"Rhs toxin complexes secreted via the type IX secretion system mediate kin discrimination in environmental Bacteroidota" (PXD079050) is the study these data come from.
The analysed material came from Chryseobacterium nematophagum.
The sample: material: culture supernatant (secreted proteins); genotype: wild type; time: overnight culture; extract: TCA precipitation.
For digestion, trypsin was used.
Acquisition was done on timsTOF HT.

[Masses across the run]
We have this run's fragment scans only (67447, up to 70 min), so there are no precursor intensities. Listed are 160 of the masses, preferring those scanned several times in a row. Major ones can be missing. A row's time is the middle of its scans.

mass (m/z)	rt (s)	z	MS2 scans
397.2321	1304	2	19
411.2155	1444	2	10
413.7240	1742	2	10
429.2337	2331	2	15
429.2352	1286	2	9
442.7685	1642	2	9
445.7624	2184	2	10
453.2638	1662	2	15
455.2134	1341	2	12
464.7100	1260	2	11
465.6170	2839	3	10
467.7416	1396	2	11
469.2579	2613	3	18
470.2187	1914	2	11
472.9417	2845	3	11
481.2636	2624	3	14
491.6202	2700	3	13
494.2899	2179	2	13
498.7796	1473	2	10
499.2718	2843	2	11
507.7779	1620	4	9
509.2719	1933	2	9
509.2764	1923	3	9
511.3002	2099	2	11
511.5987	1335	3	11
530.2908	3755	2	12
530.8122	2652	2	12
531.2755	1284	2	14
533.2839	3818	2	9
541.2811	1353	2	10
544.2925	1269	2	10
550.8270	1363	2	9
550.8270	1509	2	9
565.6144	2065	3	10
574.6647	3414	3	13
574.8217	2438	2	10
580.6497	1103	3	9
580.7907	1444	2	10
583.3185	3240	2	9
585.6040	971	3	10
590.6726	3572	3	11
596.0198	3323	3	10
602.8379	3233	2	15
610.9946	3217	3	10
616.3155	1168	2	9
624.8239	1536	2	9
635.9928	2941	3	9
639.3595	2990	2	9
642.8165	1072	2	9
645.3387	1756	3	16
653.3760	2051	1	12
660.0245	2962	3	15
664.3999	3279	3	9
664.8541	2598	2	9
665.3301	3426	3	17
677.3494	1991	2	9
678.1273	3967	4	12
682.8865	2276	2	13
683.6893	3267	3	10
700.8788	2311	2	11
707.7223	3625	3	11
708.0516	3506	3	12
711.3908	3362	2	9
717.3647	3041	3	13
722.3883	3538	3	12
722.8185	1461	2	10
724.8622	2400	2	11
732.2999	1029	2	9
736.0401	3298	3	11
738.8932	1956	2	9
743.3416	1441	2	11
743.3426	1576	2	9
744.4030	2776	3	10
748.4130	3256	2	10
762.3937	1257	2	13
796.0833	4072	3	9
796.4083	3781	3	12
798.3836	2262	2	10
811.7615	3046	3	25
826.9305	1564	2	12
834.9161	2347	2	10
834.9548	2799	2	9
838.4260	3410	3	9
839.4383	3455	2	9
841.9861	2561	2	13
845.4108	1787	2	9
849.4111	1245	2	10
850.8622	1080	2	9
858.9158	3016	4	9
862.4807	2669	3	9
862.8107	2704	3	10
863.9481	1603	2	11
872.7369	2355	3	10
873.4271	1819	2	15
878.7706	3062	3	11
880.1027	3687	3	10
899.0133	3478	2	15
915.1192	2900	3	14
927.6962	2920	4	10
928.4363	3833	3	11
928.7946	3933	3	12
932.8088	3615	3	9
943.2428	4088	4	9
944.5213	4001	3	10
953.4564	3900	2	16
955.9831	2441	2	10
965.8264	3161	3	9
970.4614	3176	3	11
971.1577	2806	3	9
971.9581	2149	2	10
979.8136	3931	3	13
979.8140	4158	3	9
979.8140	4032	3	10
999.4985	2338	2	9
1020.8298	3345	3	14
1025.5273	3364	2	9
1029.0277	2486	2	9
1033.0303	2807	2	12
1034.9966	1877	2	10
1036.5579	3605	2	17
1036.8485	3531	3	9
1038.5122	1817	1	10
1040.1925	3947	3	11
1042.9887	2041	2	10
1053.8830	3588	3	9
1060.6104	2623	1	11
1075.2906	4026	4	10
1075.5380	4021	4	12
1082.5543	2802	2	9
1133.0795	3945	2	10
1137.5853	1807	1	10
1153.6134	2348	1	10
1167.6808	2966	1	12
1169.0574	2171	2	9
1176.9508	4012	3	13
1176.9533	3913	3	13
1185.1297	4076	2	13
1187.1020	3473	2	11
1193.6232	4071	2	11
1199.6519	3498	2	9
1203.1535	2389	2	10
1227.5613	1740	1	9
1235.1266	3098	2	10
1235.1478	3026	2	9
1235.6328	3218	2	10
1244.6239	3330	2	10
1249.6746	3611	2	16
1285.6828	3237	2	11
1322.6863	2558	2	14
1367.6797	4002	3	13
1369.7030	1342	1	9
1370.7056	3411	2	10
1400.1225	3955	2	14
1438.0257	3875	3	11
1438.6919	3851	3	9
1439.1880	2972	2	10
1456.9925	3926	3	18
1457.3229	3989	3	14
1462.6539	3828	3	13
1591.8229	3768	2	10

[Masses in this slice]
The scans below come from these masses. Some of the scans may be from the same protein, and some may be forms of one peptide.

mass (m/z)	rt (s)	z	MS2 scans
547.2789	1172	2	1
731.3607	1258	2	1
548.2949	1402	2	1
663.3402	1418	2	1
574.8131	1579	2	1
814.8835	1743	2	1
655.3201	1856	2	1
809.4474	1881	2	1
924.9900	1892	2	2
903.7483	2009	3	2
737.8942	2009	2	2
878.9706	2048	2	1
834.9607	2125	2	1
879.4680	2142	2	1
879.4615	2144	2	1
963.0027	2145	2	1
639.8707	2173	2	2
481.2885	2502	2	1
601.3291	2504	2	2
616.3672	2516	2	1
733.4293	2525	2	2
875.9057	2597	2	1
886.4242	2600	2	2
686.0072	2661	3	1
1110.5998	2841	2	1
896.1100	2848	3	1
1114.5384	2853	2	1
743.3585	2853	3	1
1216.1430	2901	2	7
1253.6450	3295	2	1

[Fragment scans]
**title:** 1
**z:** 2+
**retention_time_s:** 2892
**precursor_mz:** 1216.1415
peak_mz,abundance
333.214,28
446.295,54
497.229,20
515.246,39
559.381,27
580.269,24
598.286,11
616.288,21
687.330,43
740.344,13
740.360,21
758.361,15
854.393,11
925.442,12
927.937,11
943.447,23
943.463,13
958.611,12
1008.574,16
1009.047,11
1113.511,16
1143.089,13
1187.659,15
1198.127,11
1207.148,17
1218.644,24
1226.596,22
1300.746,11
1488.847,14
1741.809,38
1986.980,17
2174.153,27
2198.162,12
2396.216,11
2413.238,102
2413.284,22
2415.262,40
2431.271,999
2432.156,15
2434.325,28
Proposed peptide: EQGTVTAANASTLNDGASALILVSK - 0.99
What each peak is: 2431.271 precursor | 446.295 y4 | 687.330 b7 | 515.246 b5 | 1741.809 b19-18 | 333.214 y3 | 559.381 y5 | 2174.153 y23 | 943.447 b10 | 1226.596 b13-18 | 616.288 b6 | 740.360 b8-18 | 497.229 b5-18 | 1207.148 precursor-18^2 | 1113.511 b12-18 | 758.361 b8 | 1187.659 y12 | 1488.847 y15 | 1143.089 y24-17^2 | 958.611 y10 | 925.442 b10-18 | 2198.162 b23 | 1300.746 y13 | 854.393 b9-18 | 598.286 b6-18

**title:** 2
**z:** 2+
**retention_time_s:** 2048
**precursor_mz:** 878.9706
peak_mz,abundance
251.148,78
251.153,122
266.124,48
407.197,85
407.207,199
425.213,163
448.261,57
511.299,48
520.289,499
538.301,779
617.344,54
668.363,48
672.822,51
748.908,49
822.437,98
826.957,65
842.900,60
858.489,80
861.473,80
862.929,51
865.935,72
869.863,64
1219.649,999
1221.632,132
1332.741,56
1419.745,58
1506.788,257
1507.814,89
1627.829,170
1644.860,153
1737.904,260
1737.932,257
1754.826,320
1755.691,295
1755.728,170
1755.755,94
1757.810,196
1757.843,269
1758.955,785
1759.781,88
Proposed peptide: IHSSIPYTQLTVNGAR - 0.90
What each peak is: 1219.649 y11 | 538.301 b5 | 520.289 b5-18 | 1506.788 y14 | 407.207 b4-18 | 425.213 b4 | 822.437 y15^2 | 858.489 y8 | 251.148 b2 | 1419.745 y13 | 1332.741 y12 | 617.344 y6

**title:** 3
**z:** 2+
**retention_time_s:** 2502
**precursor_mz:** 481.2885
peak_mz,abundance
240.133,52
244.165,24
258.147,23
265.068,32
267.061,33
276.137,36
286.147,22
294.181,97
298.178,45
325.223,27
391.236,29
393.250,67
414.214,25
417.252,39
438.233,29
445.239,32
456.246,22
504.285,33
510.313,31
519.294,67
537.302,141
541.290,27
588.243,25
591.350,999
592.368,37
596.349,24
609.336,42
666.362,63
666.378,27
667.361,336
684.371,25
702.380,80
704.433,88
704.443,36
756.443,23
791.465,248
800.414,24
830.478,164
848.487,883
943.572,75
Proposed peptide: IGSLPTVFK - 0.99
What each peak is: 591.350 y5 | 848.487 y8 | 791.465 y7 | 830.478 y8-18 | 294.181 y2 | 704.433 y6 | 393.250 y3 | 240.133 b3-18 | 298.178 internal-SLP | 258.147 b3

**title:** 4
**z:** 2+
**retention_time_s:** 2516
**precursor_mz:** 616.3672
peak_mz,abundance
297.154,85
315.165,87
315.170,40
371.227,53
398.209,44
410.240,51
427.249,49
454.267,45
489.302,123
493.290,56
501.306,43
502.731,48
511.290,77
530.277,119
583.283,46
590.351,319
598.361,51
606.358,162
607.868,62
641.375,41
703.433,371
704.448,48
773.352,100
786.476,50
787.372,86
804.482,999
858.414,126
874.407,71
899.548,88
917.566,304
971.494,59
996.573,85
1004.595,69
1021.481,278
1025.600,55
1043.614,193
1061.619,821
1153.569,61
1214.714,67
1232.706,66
Proposed peptide: GIGSLTLTTQLK - 0.99
What each peak is: 804.482 y7 | 1061.619 y10 | 703.433 y6 | 590.351 y5 | 917.566 y8 | 1043.614 y10-18 | 489.302 y4 | 899.548 y8-18 | 315.165 b4 | 297.154 b4-18 | 511.290 b6-18 | 1004.595 y9 | 371.227 y3-17 | 410.240 b5-18 | 786.476 y7-18

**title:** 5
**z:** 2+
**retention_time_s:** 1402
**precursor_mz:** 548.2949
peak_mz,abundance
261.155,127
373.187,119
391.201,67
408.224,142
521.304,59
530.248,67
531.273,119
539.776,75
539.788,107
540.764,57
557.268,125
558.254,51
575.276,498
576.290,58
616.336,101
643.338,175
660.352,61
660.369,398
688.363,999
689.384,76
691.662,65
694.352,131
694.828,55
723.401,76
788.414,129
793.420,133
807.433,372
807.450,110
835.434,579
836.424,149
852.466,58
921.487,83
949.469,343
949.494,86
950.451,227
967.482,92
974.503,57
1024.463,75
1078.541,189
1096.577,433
Proposed peptide: RTDTTIFNK - 0.99
What each peak is: 688.363 b6 | 835.434 b7 | 575.276 b5 | 660.369 a6 | 807.433 a7 | 949.469 b8 | 408.224 y3 | 261.155 y2 | 557.268 b5-18 | 373.187 b3 | 723.401 y6 | 539.776 precursor-17^2 | 391.201 y3-17 | 521.304 y4 | 558.254 b5-17

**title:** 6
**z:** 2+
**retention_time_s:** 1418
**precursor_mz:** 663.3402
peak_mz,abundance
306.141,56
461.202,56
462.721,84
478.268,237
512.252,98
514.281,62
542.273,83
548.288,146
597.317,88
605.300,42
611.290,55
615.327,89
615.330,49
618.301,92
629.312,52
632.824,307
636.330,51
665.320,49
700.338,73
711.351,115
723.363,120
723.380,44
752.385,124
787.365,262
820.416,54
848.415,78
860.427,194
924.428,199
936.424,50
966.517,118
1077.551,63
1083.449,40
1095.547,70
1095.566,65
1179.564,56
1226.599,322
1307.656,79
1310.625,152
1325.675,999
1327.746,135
Proposed peptide: VMETIHHPFSK - 0.99
What each peak is: 1325.675 precursor | 1226.599 y10 | 478.268 y4 | 548.288 y9^2 | 752.385 y6 | 966.517 y8 | 711.351 b6 | 615.327 y5 | 597.317 y5-18 | 848.415 b7 | 1095.566 y9 | 1077.551 y9-18 | 1179.564 b10 | 820.416 a7

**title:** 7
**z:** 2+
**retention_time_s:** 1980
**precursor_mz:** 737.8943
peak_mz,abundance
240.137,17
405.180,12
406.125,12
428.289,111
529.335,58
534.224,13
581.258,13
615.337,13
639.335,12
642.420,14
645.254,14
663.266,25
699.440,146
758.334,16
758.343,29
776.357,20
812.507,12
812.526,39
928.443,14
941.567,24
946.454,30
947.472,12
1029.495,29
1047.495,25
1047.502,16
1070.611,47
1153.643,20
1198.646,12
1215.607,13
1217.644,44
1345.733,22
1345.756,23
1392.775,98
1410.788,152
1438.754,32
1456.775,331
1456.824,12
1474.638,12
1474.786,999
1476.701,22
Proposed peptide: EKM(ox)EELGLTPLAK - 0.99
What each peak is: 1474.786 precursor | 699.440 y7 | 428.289 y4 | 529.335 y5 | 1070.611 y10 | 1217.644 y11 | 812.526 y8 | 946.454 b8 | 758.343 b6-18 | 1029.495 b9-18 | 663.266 b5 | 941.567 y9 | 1345.733 y12 | 776.357 b6 | 1153.643 y11-64 | 240.137 b2-18 | 1047.502 b9 | 928.443 b8-18 | 645.254 b5-18 | 642.420 y6 | 534.224 b4 | 405.180 b3 | 406.125 internal-M(ox)EE

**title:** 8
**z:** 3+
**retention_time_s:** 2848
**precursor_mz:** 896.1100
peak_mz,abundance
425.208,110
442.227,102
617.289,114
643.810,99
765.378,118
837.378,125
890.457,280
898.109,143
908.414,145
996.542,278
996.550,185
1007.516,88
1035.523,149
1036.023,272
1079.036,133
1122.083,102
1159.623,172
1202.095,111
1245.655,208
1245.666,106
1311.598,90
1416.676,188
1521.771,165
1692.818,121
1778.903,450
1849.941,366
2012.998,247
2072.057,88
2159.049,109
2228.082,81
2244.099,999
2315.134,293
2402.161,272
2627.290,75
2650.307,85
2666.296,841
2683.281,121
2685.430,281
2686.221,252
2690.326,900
Proposed peptide: LGNSASSGYAGTVFEPINEFKGDVAR - 0.90
What each peak is: 2244.099 y21 | 1778.903 y16 | 1849.941 y17 | 2315.134 y22 | 2402.161 y23 | 2012.998 y18 | 1245.655 y11 | 1521.771 y13 | 1035.523 y9 | 908.414 b10 | 1079.036 y20^2 | 837.378 b9 | 617.289 b7

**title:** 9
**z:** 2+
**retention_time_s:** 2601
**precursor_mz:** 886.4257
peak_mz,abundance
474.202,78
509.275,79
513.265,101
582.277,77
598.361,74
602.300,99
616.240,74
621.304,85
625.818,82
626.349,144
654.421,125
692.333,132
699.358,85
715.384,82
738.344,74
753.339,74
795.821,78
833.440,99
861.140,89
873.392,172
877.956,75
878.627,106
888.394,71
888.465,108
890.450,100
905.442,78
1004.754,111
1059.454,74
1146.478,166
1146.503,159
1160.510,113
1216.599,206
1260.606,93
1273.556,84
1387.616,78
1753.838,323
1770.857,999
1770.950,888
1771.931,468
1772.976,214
Proposed peptide: VAIDNLSWTC(cam)YSGASK - 0.90
What each peak is: 1146.478 y10 | 626.349 b6 | 513.265 b5 | 1059.454 y9
Probable co-eluting peptide: LSLQIVDNPVQNGM(ox)VK (2+, m/z 885.98): 654.421 b6 | 692.333 y6 | 888.465 y8 | 1216.599 y11

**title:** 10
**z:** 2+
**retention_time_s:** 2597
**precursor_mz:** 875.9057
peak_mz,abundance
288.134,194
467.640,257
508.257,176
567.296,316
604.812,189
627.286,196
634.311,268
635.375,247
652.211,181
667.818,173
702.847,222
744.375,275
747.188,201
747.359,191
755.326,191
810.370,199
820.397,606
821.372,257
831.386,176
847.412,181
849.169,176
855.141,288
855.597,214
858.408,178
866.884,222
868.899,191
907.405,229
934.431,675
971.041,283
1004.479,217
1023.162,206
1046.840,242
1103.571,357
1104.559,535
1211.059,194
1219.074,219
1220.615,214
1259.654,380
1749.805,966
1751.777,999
Proposed peptide: TWMNNGINWTATDAR - 0.90
What each peak is: 934.431 y8 | 820.397 y7 | 1104.559 y10 | 634.311 y6 | 866.884 precursor-18^2 | 288.134 b2

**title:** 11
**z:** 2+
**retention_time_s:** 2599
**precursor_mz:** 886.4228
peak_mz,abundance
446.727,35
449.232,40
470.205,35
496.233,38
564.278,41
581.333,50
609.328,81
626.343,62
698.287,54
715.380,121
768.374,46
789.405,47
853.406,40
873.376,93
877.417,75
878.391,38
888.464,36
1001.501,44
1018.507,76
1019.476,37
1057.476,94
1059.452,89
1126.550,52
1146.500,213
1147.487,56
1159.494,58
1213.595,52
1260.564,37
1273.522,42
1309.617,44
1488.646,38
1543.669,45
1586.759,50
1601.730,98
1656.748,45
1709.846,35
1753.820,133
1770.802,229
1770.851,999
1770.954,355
The same precursor as scan 9 and at about the same time. The peaks in common include scan 9's b6, y9 and y10.
Proposed peptide: VAIDNLSWTC(cam)YSGASK - 0.90
What each peak is: 1146.500 y10 | 1601.730 y14 | 873.376 y8 | 1059.452 y9 | 609.328 b6-17 | 877.417 precursor-18^2 | 626.343 b6 | 449.232 y5 | 496.233 b5-17 | 1488.646 y13

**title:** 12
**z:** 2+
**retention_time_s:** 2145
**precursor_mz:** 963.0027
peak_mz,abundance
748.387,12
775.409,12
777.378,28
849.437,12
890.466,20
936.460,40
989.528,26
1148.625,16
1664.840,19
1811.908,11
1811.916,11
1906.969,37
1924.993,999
Proposed peptide: IFDESGKLVSTSTLEGNK - 0.90
What each peak is: 1924.993 precursor | 936.460 y9 | 777.378 b7 | 989.528 b9 | 890.466 b8 | 1664.840 b16 | 1148.625 y11 | 775.409 y15^2 | 748.387 y7 | 849.437 y8 | 1811.908 y17

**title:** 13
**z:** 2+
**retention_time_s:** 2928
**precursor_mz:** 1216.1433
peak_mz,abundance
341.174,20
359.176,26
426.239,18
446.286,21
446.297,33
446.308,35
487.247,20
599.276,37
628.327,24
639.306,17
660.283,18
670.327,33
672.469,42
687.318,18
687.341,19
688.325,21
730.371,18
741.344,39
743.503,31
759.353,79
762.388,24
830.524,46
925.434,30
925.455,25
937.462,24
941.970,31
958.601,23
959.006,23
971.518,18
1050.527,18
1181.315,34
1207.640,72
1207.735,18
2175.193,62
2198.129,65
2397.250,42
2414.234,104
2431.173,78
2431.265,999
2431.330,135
Same precursor as scan 1. Recurring here: scan 1's b7, b23, y4 and y10.
Proposed peptide: EQGTVTAANASTLNDGASALILVSK - 0.90
What each peak is: 2431.265 precursor | 1207.640 precursor-17^2 | 2198.129 b23 | 830.524 y8 | 672.469 y6 | 741.344 b8-17 | 599.276 b6-17 | 446.297 y4 | 743.503 y7 | 925.434 b10-18 | 959.006 y20^2 | 958.601 y10 | 687.341 b7

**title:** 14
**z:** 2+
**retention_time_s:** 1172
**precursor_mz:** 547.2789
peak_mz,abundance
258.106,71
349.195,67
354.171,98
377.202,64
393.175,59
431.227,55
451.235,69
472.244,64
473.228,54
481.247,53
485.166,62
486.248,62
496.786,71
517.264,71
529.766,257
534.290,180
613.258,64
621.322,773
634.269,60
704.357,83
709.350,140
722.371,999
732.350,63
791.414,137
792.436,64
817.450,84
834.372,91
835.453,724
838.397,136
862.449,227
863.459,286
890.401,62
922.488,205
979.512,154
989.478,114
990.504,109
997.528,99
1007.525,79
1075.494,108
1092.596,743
Proposed peptide: NGSLTSSVSNK - 0.99
What each peak is: 722.371 y7 | 621.322 y6 | 835.453 y8 | 922.488 y9 | 534.290 y5 | 979.512 y10 | 817.450 y8-18 | 704.357 y7-18 | 517.264 y5-17 | 481.247 y10-18^2

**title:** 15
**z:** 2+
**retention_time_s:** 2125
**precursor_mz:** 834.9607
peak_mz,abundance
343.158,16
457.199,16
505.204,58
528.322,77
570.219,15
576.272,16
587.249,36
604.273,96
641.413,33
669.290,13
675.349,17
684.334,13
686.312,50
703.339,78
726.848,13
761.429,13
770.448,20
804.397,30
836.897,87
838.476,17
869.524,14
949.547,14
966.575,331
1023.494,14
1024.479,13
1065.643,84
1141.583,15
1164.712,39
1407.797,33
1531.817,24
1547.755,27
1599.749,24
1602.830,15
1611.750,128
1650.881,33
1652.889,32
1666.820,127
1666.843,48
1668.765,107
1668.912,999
Proposed peptide: FNNEVVPVEIPQRK - 0.99
What each peak is: 1668.912 precursor | 966.575 y8 | 604.273 b5 | 1065.643 y9 | 703.339 b6 | 528.322 y4 | 505.204 b4 | 686.312 b6-17 | 1164.712 y10 | 587.249 b5-17 | 641.413 y5 | 1407.797 y12 | 770.448 y6 | 675.349 a6 | 1141.583 b10 | 949.547 y8-17 | 869.524 y7 | 761.429 y13^2

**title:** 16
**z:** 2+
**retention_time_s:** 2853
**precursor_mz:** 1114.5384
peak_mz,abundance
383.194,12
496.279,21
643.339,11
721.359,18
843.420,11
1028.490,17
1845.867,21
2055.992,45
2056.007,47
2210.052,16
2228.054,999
Proposed peptide: GDPIIFAEDEEYKAVNFDR - 0.90
What each peak is: 2228.054 precursor | 2056.007 y17 | 496.279 b5 | 1845.867 y15 | 721.359 y6 | 1028.490 y17^2 | 383.194 b4 | 643.339 b6 | 843.420 b8

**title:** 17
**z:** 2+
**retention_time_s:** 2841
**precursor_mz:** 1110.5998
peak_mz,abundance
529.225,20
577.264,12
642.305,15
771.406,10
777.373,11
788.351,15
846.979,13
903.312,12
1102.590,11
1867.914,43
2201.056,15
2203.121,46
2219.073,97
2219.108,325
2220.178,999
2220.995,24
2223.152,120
Proposed peptide: NEAVDIYPTQVKDVLTISSK - 0.60
What each peak is: 2220.178 precursor | 529.225 b5 | 788.351 b7-17 | 642.305 b6

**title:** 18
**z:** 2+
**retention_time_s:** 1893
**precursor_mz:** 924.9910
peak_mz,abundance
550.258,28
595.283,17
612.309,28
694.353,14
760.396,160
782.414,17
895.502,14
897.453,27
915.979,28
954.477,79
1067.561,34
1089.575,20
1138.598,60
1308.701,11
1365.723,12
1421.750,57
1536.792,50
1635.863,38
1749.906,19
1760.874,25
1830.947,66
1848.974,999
Proposed peptide: VNVNGGAVALGHPLGSSGSR - 0.99
What each peak is: 1848.974 precursor | 760.396 y8 | 954.477 y10 | 1138.598 y12 | 1536.792 y17 | 1635.863 y18 | 1067.561 y11 | 550.258 y6 | 612.309 b7 | 915.979 precursor-18^2 | 897.453 y9 | 1089.575 b12 | 1749.906 y19 | 782.414 b9 | 595.283 b7-17 | 694.353 b8-17 | 895.502 b10 | 1365.723 y15 | 1308.701 y14

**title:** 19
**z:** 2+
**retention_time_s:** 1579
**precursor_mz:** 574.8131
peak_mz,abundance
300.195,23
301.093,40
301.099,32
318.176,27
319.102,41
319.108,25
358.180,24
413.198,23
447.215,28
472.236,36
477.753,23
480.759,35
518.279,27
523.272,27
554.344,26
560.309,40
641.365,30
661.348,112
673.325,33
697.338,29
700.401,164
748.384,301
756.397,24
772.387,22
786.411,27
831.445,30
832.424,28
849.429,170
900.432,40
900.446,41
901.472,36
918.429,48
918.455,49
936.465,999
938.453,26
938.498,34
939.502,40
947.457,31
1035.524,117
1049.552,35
Against scan 12, the neutral mass is about 776.38 Da lighter. Shared peaks include that scan's y7, y8 and y9. Shifted by that mass: scan 12's y17 to 1035.524 (y10 here).
Proposed peptide: LVSTSTLEGNK - 0.99
What each peak is: 936.465 y9 | 748.384 y7 | 849.429 y8 | 1035.524 y10 | 661.348 y6 | 918.455 y9-18 | 560.309 y5 | 831.445 b8 | 447.215 y4 | 318.176 y3 | 518.279 y10^2 | 300.195 b3

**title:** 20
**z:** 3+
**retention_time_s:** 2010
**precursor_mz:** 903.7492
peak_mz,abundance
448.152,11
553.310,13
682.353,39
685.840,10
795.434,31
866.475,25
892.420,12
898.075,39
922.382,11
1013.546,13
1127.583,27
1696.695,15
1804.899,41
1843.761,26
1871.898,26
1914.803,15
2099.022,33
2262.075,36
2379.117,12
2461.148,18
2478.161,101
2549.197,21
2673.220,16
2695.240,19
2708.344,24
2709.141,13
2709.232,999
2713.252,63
Proposed peptide: C(cam)ATDYNISREEQDNFAIESYKR - 0.99
What each peak is: 2709.232 precursor | 2478.161 y20 | 682.353 y5 | 898.075 precursor-17^3 | 2262.075 y18 | 2099.022 y17 | 795.434 y6 | 1127.583 y9 | 1843.761 b15 | 1871.898 y15 | 866.475 y7 | 2549.197 y21 | 2461.148 y20-17 | 1696.695 b14 | 1914.803 b16 | 553.310 y4 | 1013.546 y8 | 922.382 b15^2 | 448.152 b4 | 685.840 y11^2

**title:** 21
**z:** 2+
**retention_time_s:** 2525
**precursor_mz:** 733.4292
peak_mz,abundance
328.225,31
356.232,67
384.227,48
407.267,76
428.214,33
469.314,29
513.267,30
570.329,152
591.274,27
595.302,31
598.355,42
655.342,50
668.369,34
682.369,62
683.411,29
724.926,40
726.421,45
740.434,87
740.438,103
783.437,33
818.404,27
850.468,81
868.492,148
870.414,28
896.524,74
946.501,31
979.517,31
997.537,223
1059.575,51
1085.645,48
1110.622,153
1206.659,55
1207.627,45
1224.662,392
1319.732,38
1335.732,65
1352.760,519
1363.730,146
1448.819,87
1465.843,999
Proposed peptide: IKNLEQGIYFLK - 0.99
What each peak is: 1465.843 precursor | 1352.760 y11 | 1224.662 y10 | 997.537 y8 | 1110.622 y9 | 570.329 y4 | 868.492 y7 | 740.434 y6 | 407.267 y3 | 896.524 b8 | 356.232 b3 | 1335.732 y11-17 | 1206.659 b10 | 1059.575 b9 | 726.421 b6 | 1207.627 y10-17 | 598.355 b5 | 1319.732 b11 | 668.369 y11-17^2 | 783.437 b7 | 428.214 internal-LEQG | 979.517 y8-18 | 469.314 b4 | 683.411 y5

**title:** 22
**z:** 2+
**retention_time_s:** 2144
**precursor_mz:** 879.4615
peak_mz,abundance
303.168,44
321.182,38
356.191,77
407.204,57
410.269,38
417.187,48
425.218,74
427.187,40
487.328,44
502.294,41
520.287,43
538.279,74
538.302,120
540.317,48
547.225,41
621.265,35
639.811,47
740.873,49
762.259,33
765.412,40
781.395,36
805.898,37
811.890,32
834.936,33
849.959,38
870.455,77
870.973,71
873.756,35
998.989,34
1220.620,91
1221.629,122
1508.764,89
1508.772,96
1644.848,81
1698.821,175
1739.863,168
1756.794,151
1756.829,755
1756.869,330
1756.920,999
Proposed peptide: IHSSIPYTQLTVN(deam)GAR - 0.30 / IHSSIPYTQ(deam)LTVNGAR - 0.10
The doubt is over which residue is modified.
What each peak is, assuming the first: 1221.629 y11 M+1 | 538.302 b5 | 1220.620 y11 | 1644.848 y15 | 870.455 precursor-18^2 | 425.218 b4 | 407.204 b4-18 | 520.287 b5-18

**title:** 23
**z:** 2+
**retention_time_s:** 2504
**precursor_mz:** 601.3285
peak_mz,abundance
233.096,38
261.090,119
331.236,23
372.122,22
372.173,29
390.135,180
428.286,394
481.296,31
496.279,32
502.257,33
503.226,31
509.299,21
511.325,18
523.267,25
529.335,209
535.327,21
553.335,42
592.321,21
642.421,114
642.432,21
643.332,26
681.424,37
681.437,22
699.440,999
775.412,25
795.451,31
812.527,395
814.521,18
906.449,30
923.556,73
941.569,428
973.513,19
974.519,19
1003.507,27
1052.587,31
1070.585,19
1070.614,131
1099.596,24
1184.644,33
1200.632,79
Compared with scan 7, this peptide measures about 273.13 Da lighter. The peaks in common include that scan's y4, y5, y6, y7, y8, y9 and y10. Shifted by that mass: scan 7's b4 to 261.090 (b2 here), b5 to 390.135 (b3 here), b6 to 503.226 (b4 here).
Proposed peptide: MEELGLTPLAK - 0.99
What each peak is: 699.440 y7 | 941.569 y9 | 812.527 y8 | 428.286 y4 | 529.335 y5 | 390.135 b3 | 1070.614 y10 | 261.090 b2 | 642.421 y6 | 923.556 y9-18 | 233.096 a2 | 681.424 y7-18 | 1052.587 y10-18 | 503.226 b4 | 331.236 y3 | 372.122 b3-18 | 592.321 precursor-18^2 | 511.325 y5-18

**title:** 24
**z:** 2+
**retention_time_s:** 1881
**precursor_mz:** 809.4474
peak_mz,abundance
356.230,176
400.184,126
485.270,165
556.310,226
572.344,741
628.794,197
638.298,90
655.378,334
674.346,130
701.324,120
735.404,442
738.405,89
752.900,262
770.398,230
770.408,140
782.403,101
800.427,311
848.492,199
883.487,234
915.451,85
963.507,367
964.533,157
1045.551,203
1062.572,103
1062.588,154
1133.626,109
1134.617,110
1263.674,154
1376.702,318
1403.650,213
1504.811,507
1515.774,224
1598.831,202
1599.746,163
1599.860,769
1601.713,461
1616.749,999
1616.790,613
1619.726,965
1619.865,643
Proposed peptide: IKNEAVDIYPTQVK - 0.99
What each peak is: 572.344 y5 | 1504.811 y13 | 735.404 y6 | 963.507 y8 | 655.378 b6 | 1376.702 y12 | 800.427 precursor-18^2 | 752.900 y13^2 | 883.487 b8 | 556.310 b5 | 1045.551 y9-17 | 848.492 y7 | 356.230 b3 | 485.270 b4 | 1062.588 y9 | 770.408 b7 | 1133.626 y10

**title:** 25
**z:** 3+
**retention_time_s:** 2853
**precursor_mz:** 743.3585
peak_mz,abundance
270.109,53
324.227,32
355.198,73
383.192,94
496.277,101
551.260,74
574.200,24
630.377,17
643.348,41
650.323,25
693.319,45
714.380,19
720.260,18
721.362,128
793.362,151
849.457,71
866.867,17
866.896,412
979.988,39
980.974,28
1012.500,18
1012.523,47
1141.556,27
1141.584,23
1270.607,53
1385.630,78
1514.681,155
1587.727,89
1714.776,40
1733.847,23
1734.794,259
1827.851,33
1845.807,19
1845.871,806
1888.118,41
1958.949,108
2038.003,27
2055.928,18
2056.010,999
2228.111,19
Same neutral mass as scan 16, in a different charge state and at about the same time. Shared peaks include scan 16's b4, b5, b6, y6, y15 and y17.
Proposed peptide: GDPIIFAEDEEYKAVNFDR - 0.99
What each peak is: 2056.010 y17 | 1845.871 y15 | 866.896 y14^2 | 1514.681 y12 | 793.362 y13^2 | 721.362 y6 | 1958.949 y16 | 496.277 b5 | 383.192 b4 | 1385.630 y11 | 551.260 y4 | 355.198 a4 | 849.457 y7 | 1270.607 y10 | 270.109 b3 | 1012.523 y8 | 693.319 y11^2 | 643.348 b6 | 1714.776 y14-18 | 979.988 y16^2 | 1827.851 y15-18 | 324.227 internal-PII | 2038.003 y17-18 | 1141.556 y9 | 650.323 y5 | 714.380 b7

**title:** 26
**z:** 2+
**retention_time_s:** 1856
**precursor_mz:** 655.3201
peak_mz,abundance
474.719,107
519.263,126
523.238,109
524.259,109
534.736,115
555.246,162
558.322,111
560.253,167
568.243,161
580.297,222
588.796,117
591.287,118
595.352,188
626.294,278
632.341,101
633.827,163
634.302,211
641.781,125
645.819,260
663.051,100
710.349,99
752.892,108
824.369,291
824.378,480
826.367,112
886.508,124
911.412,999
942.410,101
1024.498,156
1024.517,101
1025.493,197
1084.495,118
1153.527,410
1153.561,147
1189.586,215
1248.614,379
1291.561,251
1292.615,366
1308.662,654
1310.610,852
Proposed peptide: GVELSNEETGFK - 0.90
What each peak is: 911.412 y8 | 824.378 y7 | 1153.527 y10 | 1025.493 y9 M+1 | 1024.498 y9 | 942.410 b9-17

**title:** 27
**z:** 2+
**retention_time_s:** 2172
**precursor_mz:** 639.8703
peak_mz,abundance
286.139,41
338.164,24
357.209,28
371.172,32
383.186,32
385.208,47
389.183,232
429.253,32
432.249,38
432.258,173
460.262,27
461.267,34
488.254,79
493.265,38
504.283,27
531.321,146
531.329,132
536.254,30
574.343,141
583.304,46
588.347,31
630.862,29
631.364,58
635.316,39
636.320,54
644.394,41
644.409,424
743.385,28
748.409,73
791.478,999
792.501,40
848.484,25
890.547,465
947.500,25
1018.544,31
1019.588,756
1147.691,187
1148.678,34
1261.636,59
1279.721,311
Proposed peptide: MKEVFIVSAVR - 0.99
What each peak is: 791.478 y7 | 1019.588 y9 | 890.547 y8 | 644.409 y6 | 389.183 b3 | 1147.691 y10 | 432.258 y4 | 574.343 y10^2 | 531.329 y5 | 488.254 b4 | 748.409 b6 | 631.364 precursor-17^2 | 635.316 b5 | 371.172 b3-18 | 630.862 precursor-18^2 | 460.262 a4 | 504.283 internal-KEVF

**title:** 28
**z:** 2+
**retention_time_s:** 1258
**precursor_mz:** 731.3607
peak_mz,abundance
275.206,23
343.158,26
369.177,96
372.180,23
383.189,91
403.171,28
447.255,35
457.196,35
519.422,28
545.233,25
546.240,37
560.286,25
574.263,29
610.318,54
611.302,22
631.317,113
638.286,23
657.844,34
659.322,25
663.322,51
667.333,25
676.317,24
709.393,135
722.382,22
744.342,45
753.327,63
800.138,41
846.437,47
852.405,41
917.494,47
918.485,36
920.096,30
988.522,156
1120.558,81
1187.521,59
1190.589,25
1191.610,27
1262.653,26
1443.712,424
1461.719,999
Proposed peptide: EAAAMAAHVYGDKK - 0.99
What each peak is: 1461.719 precursor | 988.522 y9 | 709.393 y6 | 631.317 y12^2 | 753.327 b8 | 1187.521 b12 | 610.318 y5 | 917.494 y8 | 846.437 y7 | 852.405 b9 | 447.255 y4 | 657.844 y13-18^2 | 343.158 b4 | 545.233 b6 | 1190.589 y11 | 560.286 y10^2 | 275.206 y2

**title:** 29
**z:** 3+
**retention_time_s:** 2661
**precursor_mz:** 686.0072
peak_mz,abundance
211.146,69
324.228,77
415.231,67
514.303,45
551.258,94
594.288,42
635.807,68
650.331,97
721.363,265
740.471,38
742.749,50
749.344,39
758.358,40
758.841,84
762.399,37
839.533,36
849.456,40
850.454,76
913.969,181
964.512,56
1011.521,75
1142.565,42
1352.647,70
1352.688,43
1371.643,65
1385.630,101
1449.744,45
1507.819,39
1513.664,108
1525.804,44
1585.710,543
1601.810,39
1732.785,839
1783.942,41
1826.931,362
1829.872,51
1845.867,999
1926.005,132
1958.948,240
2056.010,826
Compared with scan 25, the neutral mass is about 172.05 Da lighter. Shared peaks include scan 25's y4, y5, y6, y7, y11, y15 and y16. Moved by the same mass: scan 25's b5 to 324.228 (b3 here).
Proposed peptide: PIIFAEDEEYKAVNFDR - 0.99
What each peak is: 1845.867 y15 | 1732.785 y14 | 2056.010 precursor | 1585.710 y13 | 721.363 y6 | 1958.948 y16 | 1385.630 y11 | 650.331 y5 | 551.258 y4 | 324.228 b3 | 211.146 b2 | 635.807 y10^2 | 849.456 y7

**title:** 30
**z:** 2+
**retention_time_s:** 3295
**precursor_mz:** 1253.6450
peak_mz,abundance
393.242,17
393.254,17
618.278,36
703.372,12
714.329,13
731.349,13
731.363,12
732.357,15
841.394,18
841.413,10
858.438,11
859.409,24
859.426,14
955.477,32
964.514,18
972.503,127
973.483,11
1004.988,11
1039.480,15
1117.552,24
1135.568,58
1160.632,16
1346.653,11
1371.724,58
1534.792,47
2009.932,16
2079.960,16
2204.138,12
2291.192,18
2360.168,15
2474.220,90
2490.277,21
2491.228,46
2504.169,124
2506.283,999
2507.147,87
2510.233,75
Proposed peptide: NTSSDLLQIYPNPVSNQEIFVK - 0.99
What each peak is: 2506.283 precursor | 972.503 b9 | 1371.724 y12 | 1135.568 b10 | 1534.792 y13 | 618.278 b6 | 955.477 b9-17 | 1117.552 b10-18 | 859.409 b8 | 964.514 y8 | 2291.192 y20 | 393.254 y3 | 1160.632 y10 | 2360.168 b21 | 714.329 b7-17 | 2204.138 y19 | 731.363 b7 | 1346.653 b12 | 841.413 b8-18

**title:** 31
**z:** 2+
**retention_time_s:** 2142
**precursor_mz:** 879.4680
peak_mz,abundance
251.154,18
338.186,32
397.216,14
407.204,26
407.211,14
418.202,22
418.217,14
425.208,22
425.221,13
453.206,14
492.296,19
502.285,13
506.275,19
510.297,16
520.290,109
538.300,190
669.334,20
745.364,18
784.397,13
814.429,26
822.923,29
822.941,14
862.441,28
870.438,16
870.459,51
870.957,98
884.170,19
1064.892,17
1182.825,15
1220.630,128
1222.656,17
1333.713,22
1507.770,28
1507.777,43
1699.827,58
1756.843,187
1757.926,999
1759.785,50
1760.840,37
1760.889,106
Relative to scan 2, this peptide measures about 0.99 Da heavier. The peaks in common include scan 2's b2 and b5. Moved by the same mass, divided by the ion's charge: scan 2's y11 to 1220.630, y12 to 1333.713, y14 to 1507.777, y15^2 to 822.923.
Proposed peptide: IHSSIPYTQLTVN(deam)GAR - 0.80
What each peak is: 1757.926 precursor | 538.300 b5 | 1220.630 y11 | 520.290 b5-18 | 870.957 precursor-17^2 | 870.459 precursor-18^2 | 1507.777 y14 | 338.186 b3 | 822.923 y15^2 | 407.204 b4-18 | 1333.713 y12 | 418.202 y4 | 251.154 b2

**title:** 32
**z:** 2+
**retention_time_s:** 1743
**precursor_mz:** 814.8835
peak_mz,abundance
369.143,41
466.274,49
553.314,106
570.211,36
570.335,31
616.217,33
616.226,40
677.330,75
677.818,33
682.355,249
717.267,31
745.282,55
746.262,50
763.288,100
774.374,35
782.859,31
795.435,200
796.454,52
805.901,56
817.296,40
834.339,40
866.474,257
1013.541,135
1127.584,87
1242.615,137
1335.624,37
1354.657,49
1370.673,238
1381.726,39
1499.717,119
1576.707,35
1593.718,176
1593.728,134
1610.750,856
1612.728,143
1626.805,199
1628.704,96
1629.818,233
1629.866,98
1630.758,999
Compared with scan 20, the neutral mass is about 1080.47 Da lighter. Shared peaks include that scan's y4, y5, y6, y7, y8 and y9. Moved by the same mass: scan 20's b14 to 616.217 (b5 here), b15 to 763.288 (b6 here), b16 to 834.339 (b7 here).
Proposed peptide: EEQDNFAIESYKR - 0.99
What each peak is: 866.474 y7 | 682.355 y5 | 1370.673 y11 | 795.435 y6 | 1242.615 y10 | 1013.541 y8 | 1499.717 y12 | 553.314 y4 | 763.288 b6 | 1127.584 y9 | 677.330 y11-17^2 | 745.282 b6-18 | 746.262 b6-17 | 466.274 y3 | 369.143 b3-18 | 817.296 b7-17 | 834.339 b7 | 616.217 b5

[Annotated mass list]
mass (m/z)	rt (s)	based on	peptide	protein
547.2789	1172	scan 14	NGSLTSSVSNK	T9SS C-terminal target domain-containing protein (A0A3M7LBS7)
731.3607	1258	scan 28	EAAAMAAHVYGDKK	RHS repeat-associated core domain-containing protein (A0A3M7L763)
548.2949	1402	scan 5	RTDTTIFNK	T9SS C-terminal target domain-containing protein (A0A3M7LBS7)
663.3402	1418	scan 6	VMETIHHPFSK	T9SS C-terminal target domain-containing protein (A0A3M7LBS7)
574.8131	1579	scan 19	LVSTSTLEGNK	T9SS C-terminal target domain-containing protein (A0A3M7L838)
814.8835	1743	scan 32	EEQDNFAIESYKR	acetyl-CoA C-acetyltransferase (A0A3M7L8M0)
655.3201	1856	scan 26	GVELSNEETGFK	RHS repeat-associated core domain-containing protein (A0A3M7L763)
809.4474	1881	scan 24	IKNEAVDIYPTQVK	T9SS C-terminal target domain-containing protein (A0A3M7L838)
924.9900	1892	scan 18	VNVNGGAVALGHPLGSSGSR	acetyl-CoA C-acetyltransferase (A0A3M7L8M0)
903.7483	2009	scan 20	C(cam)ATDYNISREEQDNFAIESYKR	acetyl-CoA C-acetyltransferase (A0A3M7L8M0)
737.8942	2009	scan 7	EKM(ox)EELGLTPLAK	acetyl-CoA C-acetyltransferase (A0A3M7L8M0)
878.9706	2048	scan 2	IHSSIPYTQLTVNGAR	T9SS C-terminal target domain-containing protein (A0A3M7L838)
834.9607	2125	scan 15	FNNEVVPVEIPQRK	acetyl-CoA C-acetyltransferase (A0A3M7L8M0)
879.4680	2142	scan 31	IHSSIPYTQLTVN(deam)GAR (uncertain)	T9SS C-terminal target domain-containing protein (A0A3M7L838), if the peptide is right
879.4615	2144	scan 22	IHSSIPYTQLTVN(deam)GAR (only a guess)	T9SS C-terminal target domain-containing protein (A0A3M7L838), if the peptide is right
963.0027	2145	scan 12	IFDESGKLVSTSTLEGNK	T9SS C-terminal target domain-containing protein (A0A3M7L838)
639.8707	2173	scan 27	MKEVFIVSAVR	acetyl-CoA C-acetyltransferase (A0A3M7L8M0)
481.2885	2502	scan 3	IGSLPTVFK	acetyl-CoA C-acetyltransferase (A0A3M7L8M0)
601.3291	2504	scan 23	MEELGLTPLAK	acetyl-CoA C-acetyltransferase (A0A3M7L8M0)
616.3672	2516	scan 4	GIGSLTLTTQLK	T9SS C-terminal target domain-containing protein (A0A3M7LBS7)
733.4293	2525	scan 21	IKNLEQGIYFLK	T9SS C-terminal target domain-containing protein (A0A3M7LBS7)
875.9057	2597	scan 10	TWMNNGINWTATDAR	T9SS C-terminal target domain-containing protein (A0A3M7LBS7)
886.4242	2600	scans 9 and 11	VAIDNLSWTC(cam)YSGASK	T9SS C-terminal target domain-containing protein (A0A3M7LBS7)
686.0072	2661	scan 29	PIIFAEDEEYKAVNFDR	acetyl-CoA C-acetyltransferase (A0A3M7L8M0)
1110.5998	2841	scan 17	NEAVDIYPTQVKDVLTISSK (uncertain)	T9SS C-terminal target domain-containing protein (A0A3M7L838), if the peptide is right
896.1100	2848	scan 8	LGNSASSGYAGTVFEPINEFKGDVAR	T9SS C-terminal target domain-containing protein (A0A3M7LBS7)
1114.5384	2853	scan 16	GDPIIFAEDEEYKAVNFDR	acetyl-CoA C-acetyltransferase (A0A3M7L8M0)
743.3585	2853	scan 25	GDPIIFAEDEEYKAVNFDR	acetyl-CoA C-acetyltransferase (A0A3M7L8M0)
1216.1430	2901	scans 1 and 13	EQGTVTAANASTLNDGASALILVSK	acetyl-CoA C-acetyltransferase (A0A3M7L8M0)
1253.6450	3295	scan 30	NTSSDLLQIYPNPVSNQEIFVK	T9SS C-terminal target domain-containing protein (A0A3M7LBS7)

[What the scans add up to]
- Scans 1, 3, 7, 13, 15, 16, 18, 20, 23, 25, 27, 29 and 32: 11 peptides of acetyl-CoA C-acetyltransferase (D1632_11825, A0A3M7L8M0). These scans cover residues 1-11, 163-184, 194-235, 237-274 and 337-356 of its 392 residues.
- Scans 2, 12, 19 and 24: 4 peptides of T9SS C-terminal target domain-containing protein (D1632_17695, A0A3M7L838). These scans cover residues 162-177, 201-214 and 230-247 of its 278 residues. Scans 17, 22 and 31 may belong here too.
- Scans 4, 5, 6, 8, 9, 10, 11, 14, 21 and 30: 9 peptides of T9SS C-terminal target domain-containing protein (D1632_07300, A0A3M7LBS7). These scans cover residues 162-187, 308-330, 336-358, 411-426, 436-457, 475-485 and 492-503 of its 514 residues.
- Scans 26 and 28: 2 peptides of RHS repeat-associated core domain-containing protein (D1632_16575, A0A3M7L763). These scans cover residues 913-926 and 944-955 of its 1140 residues.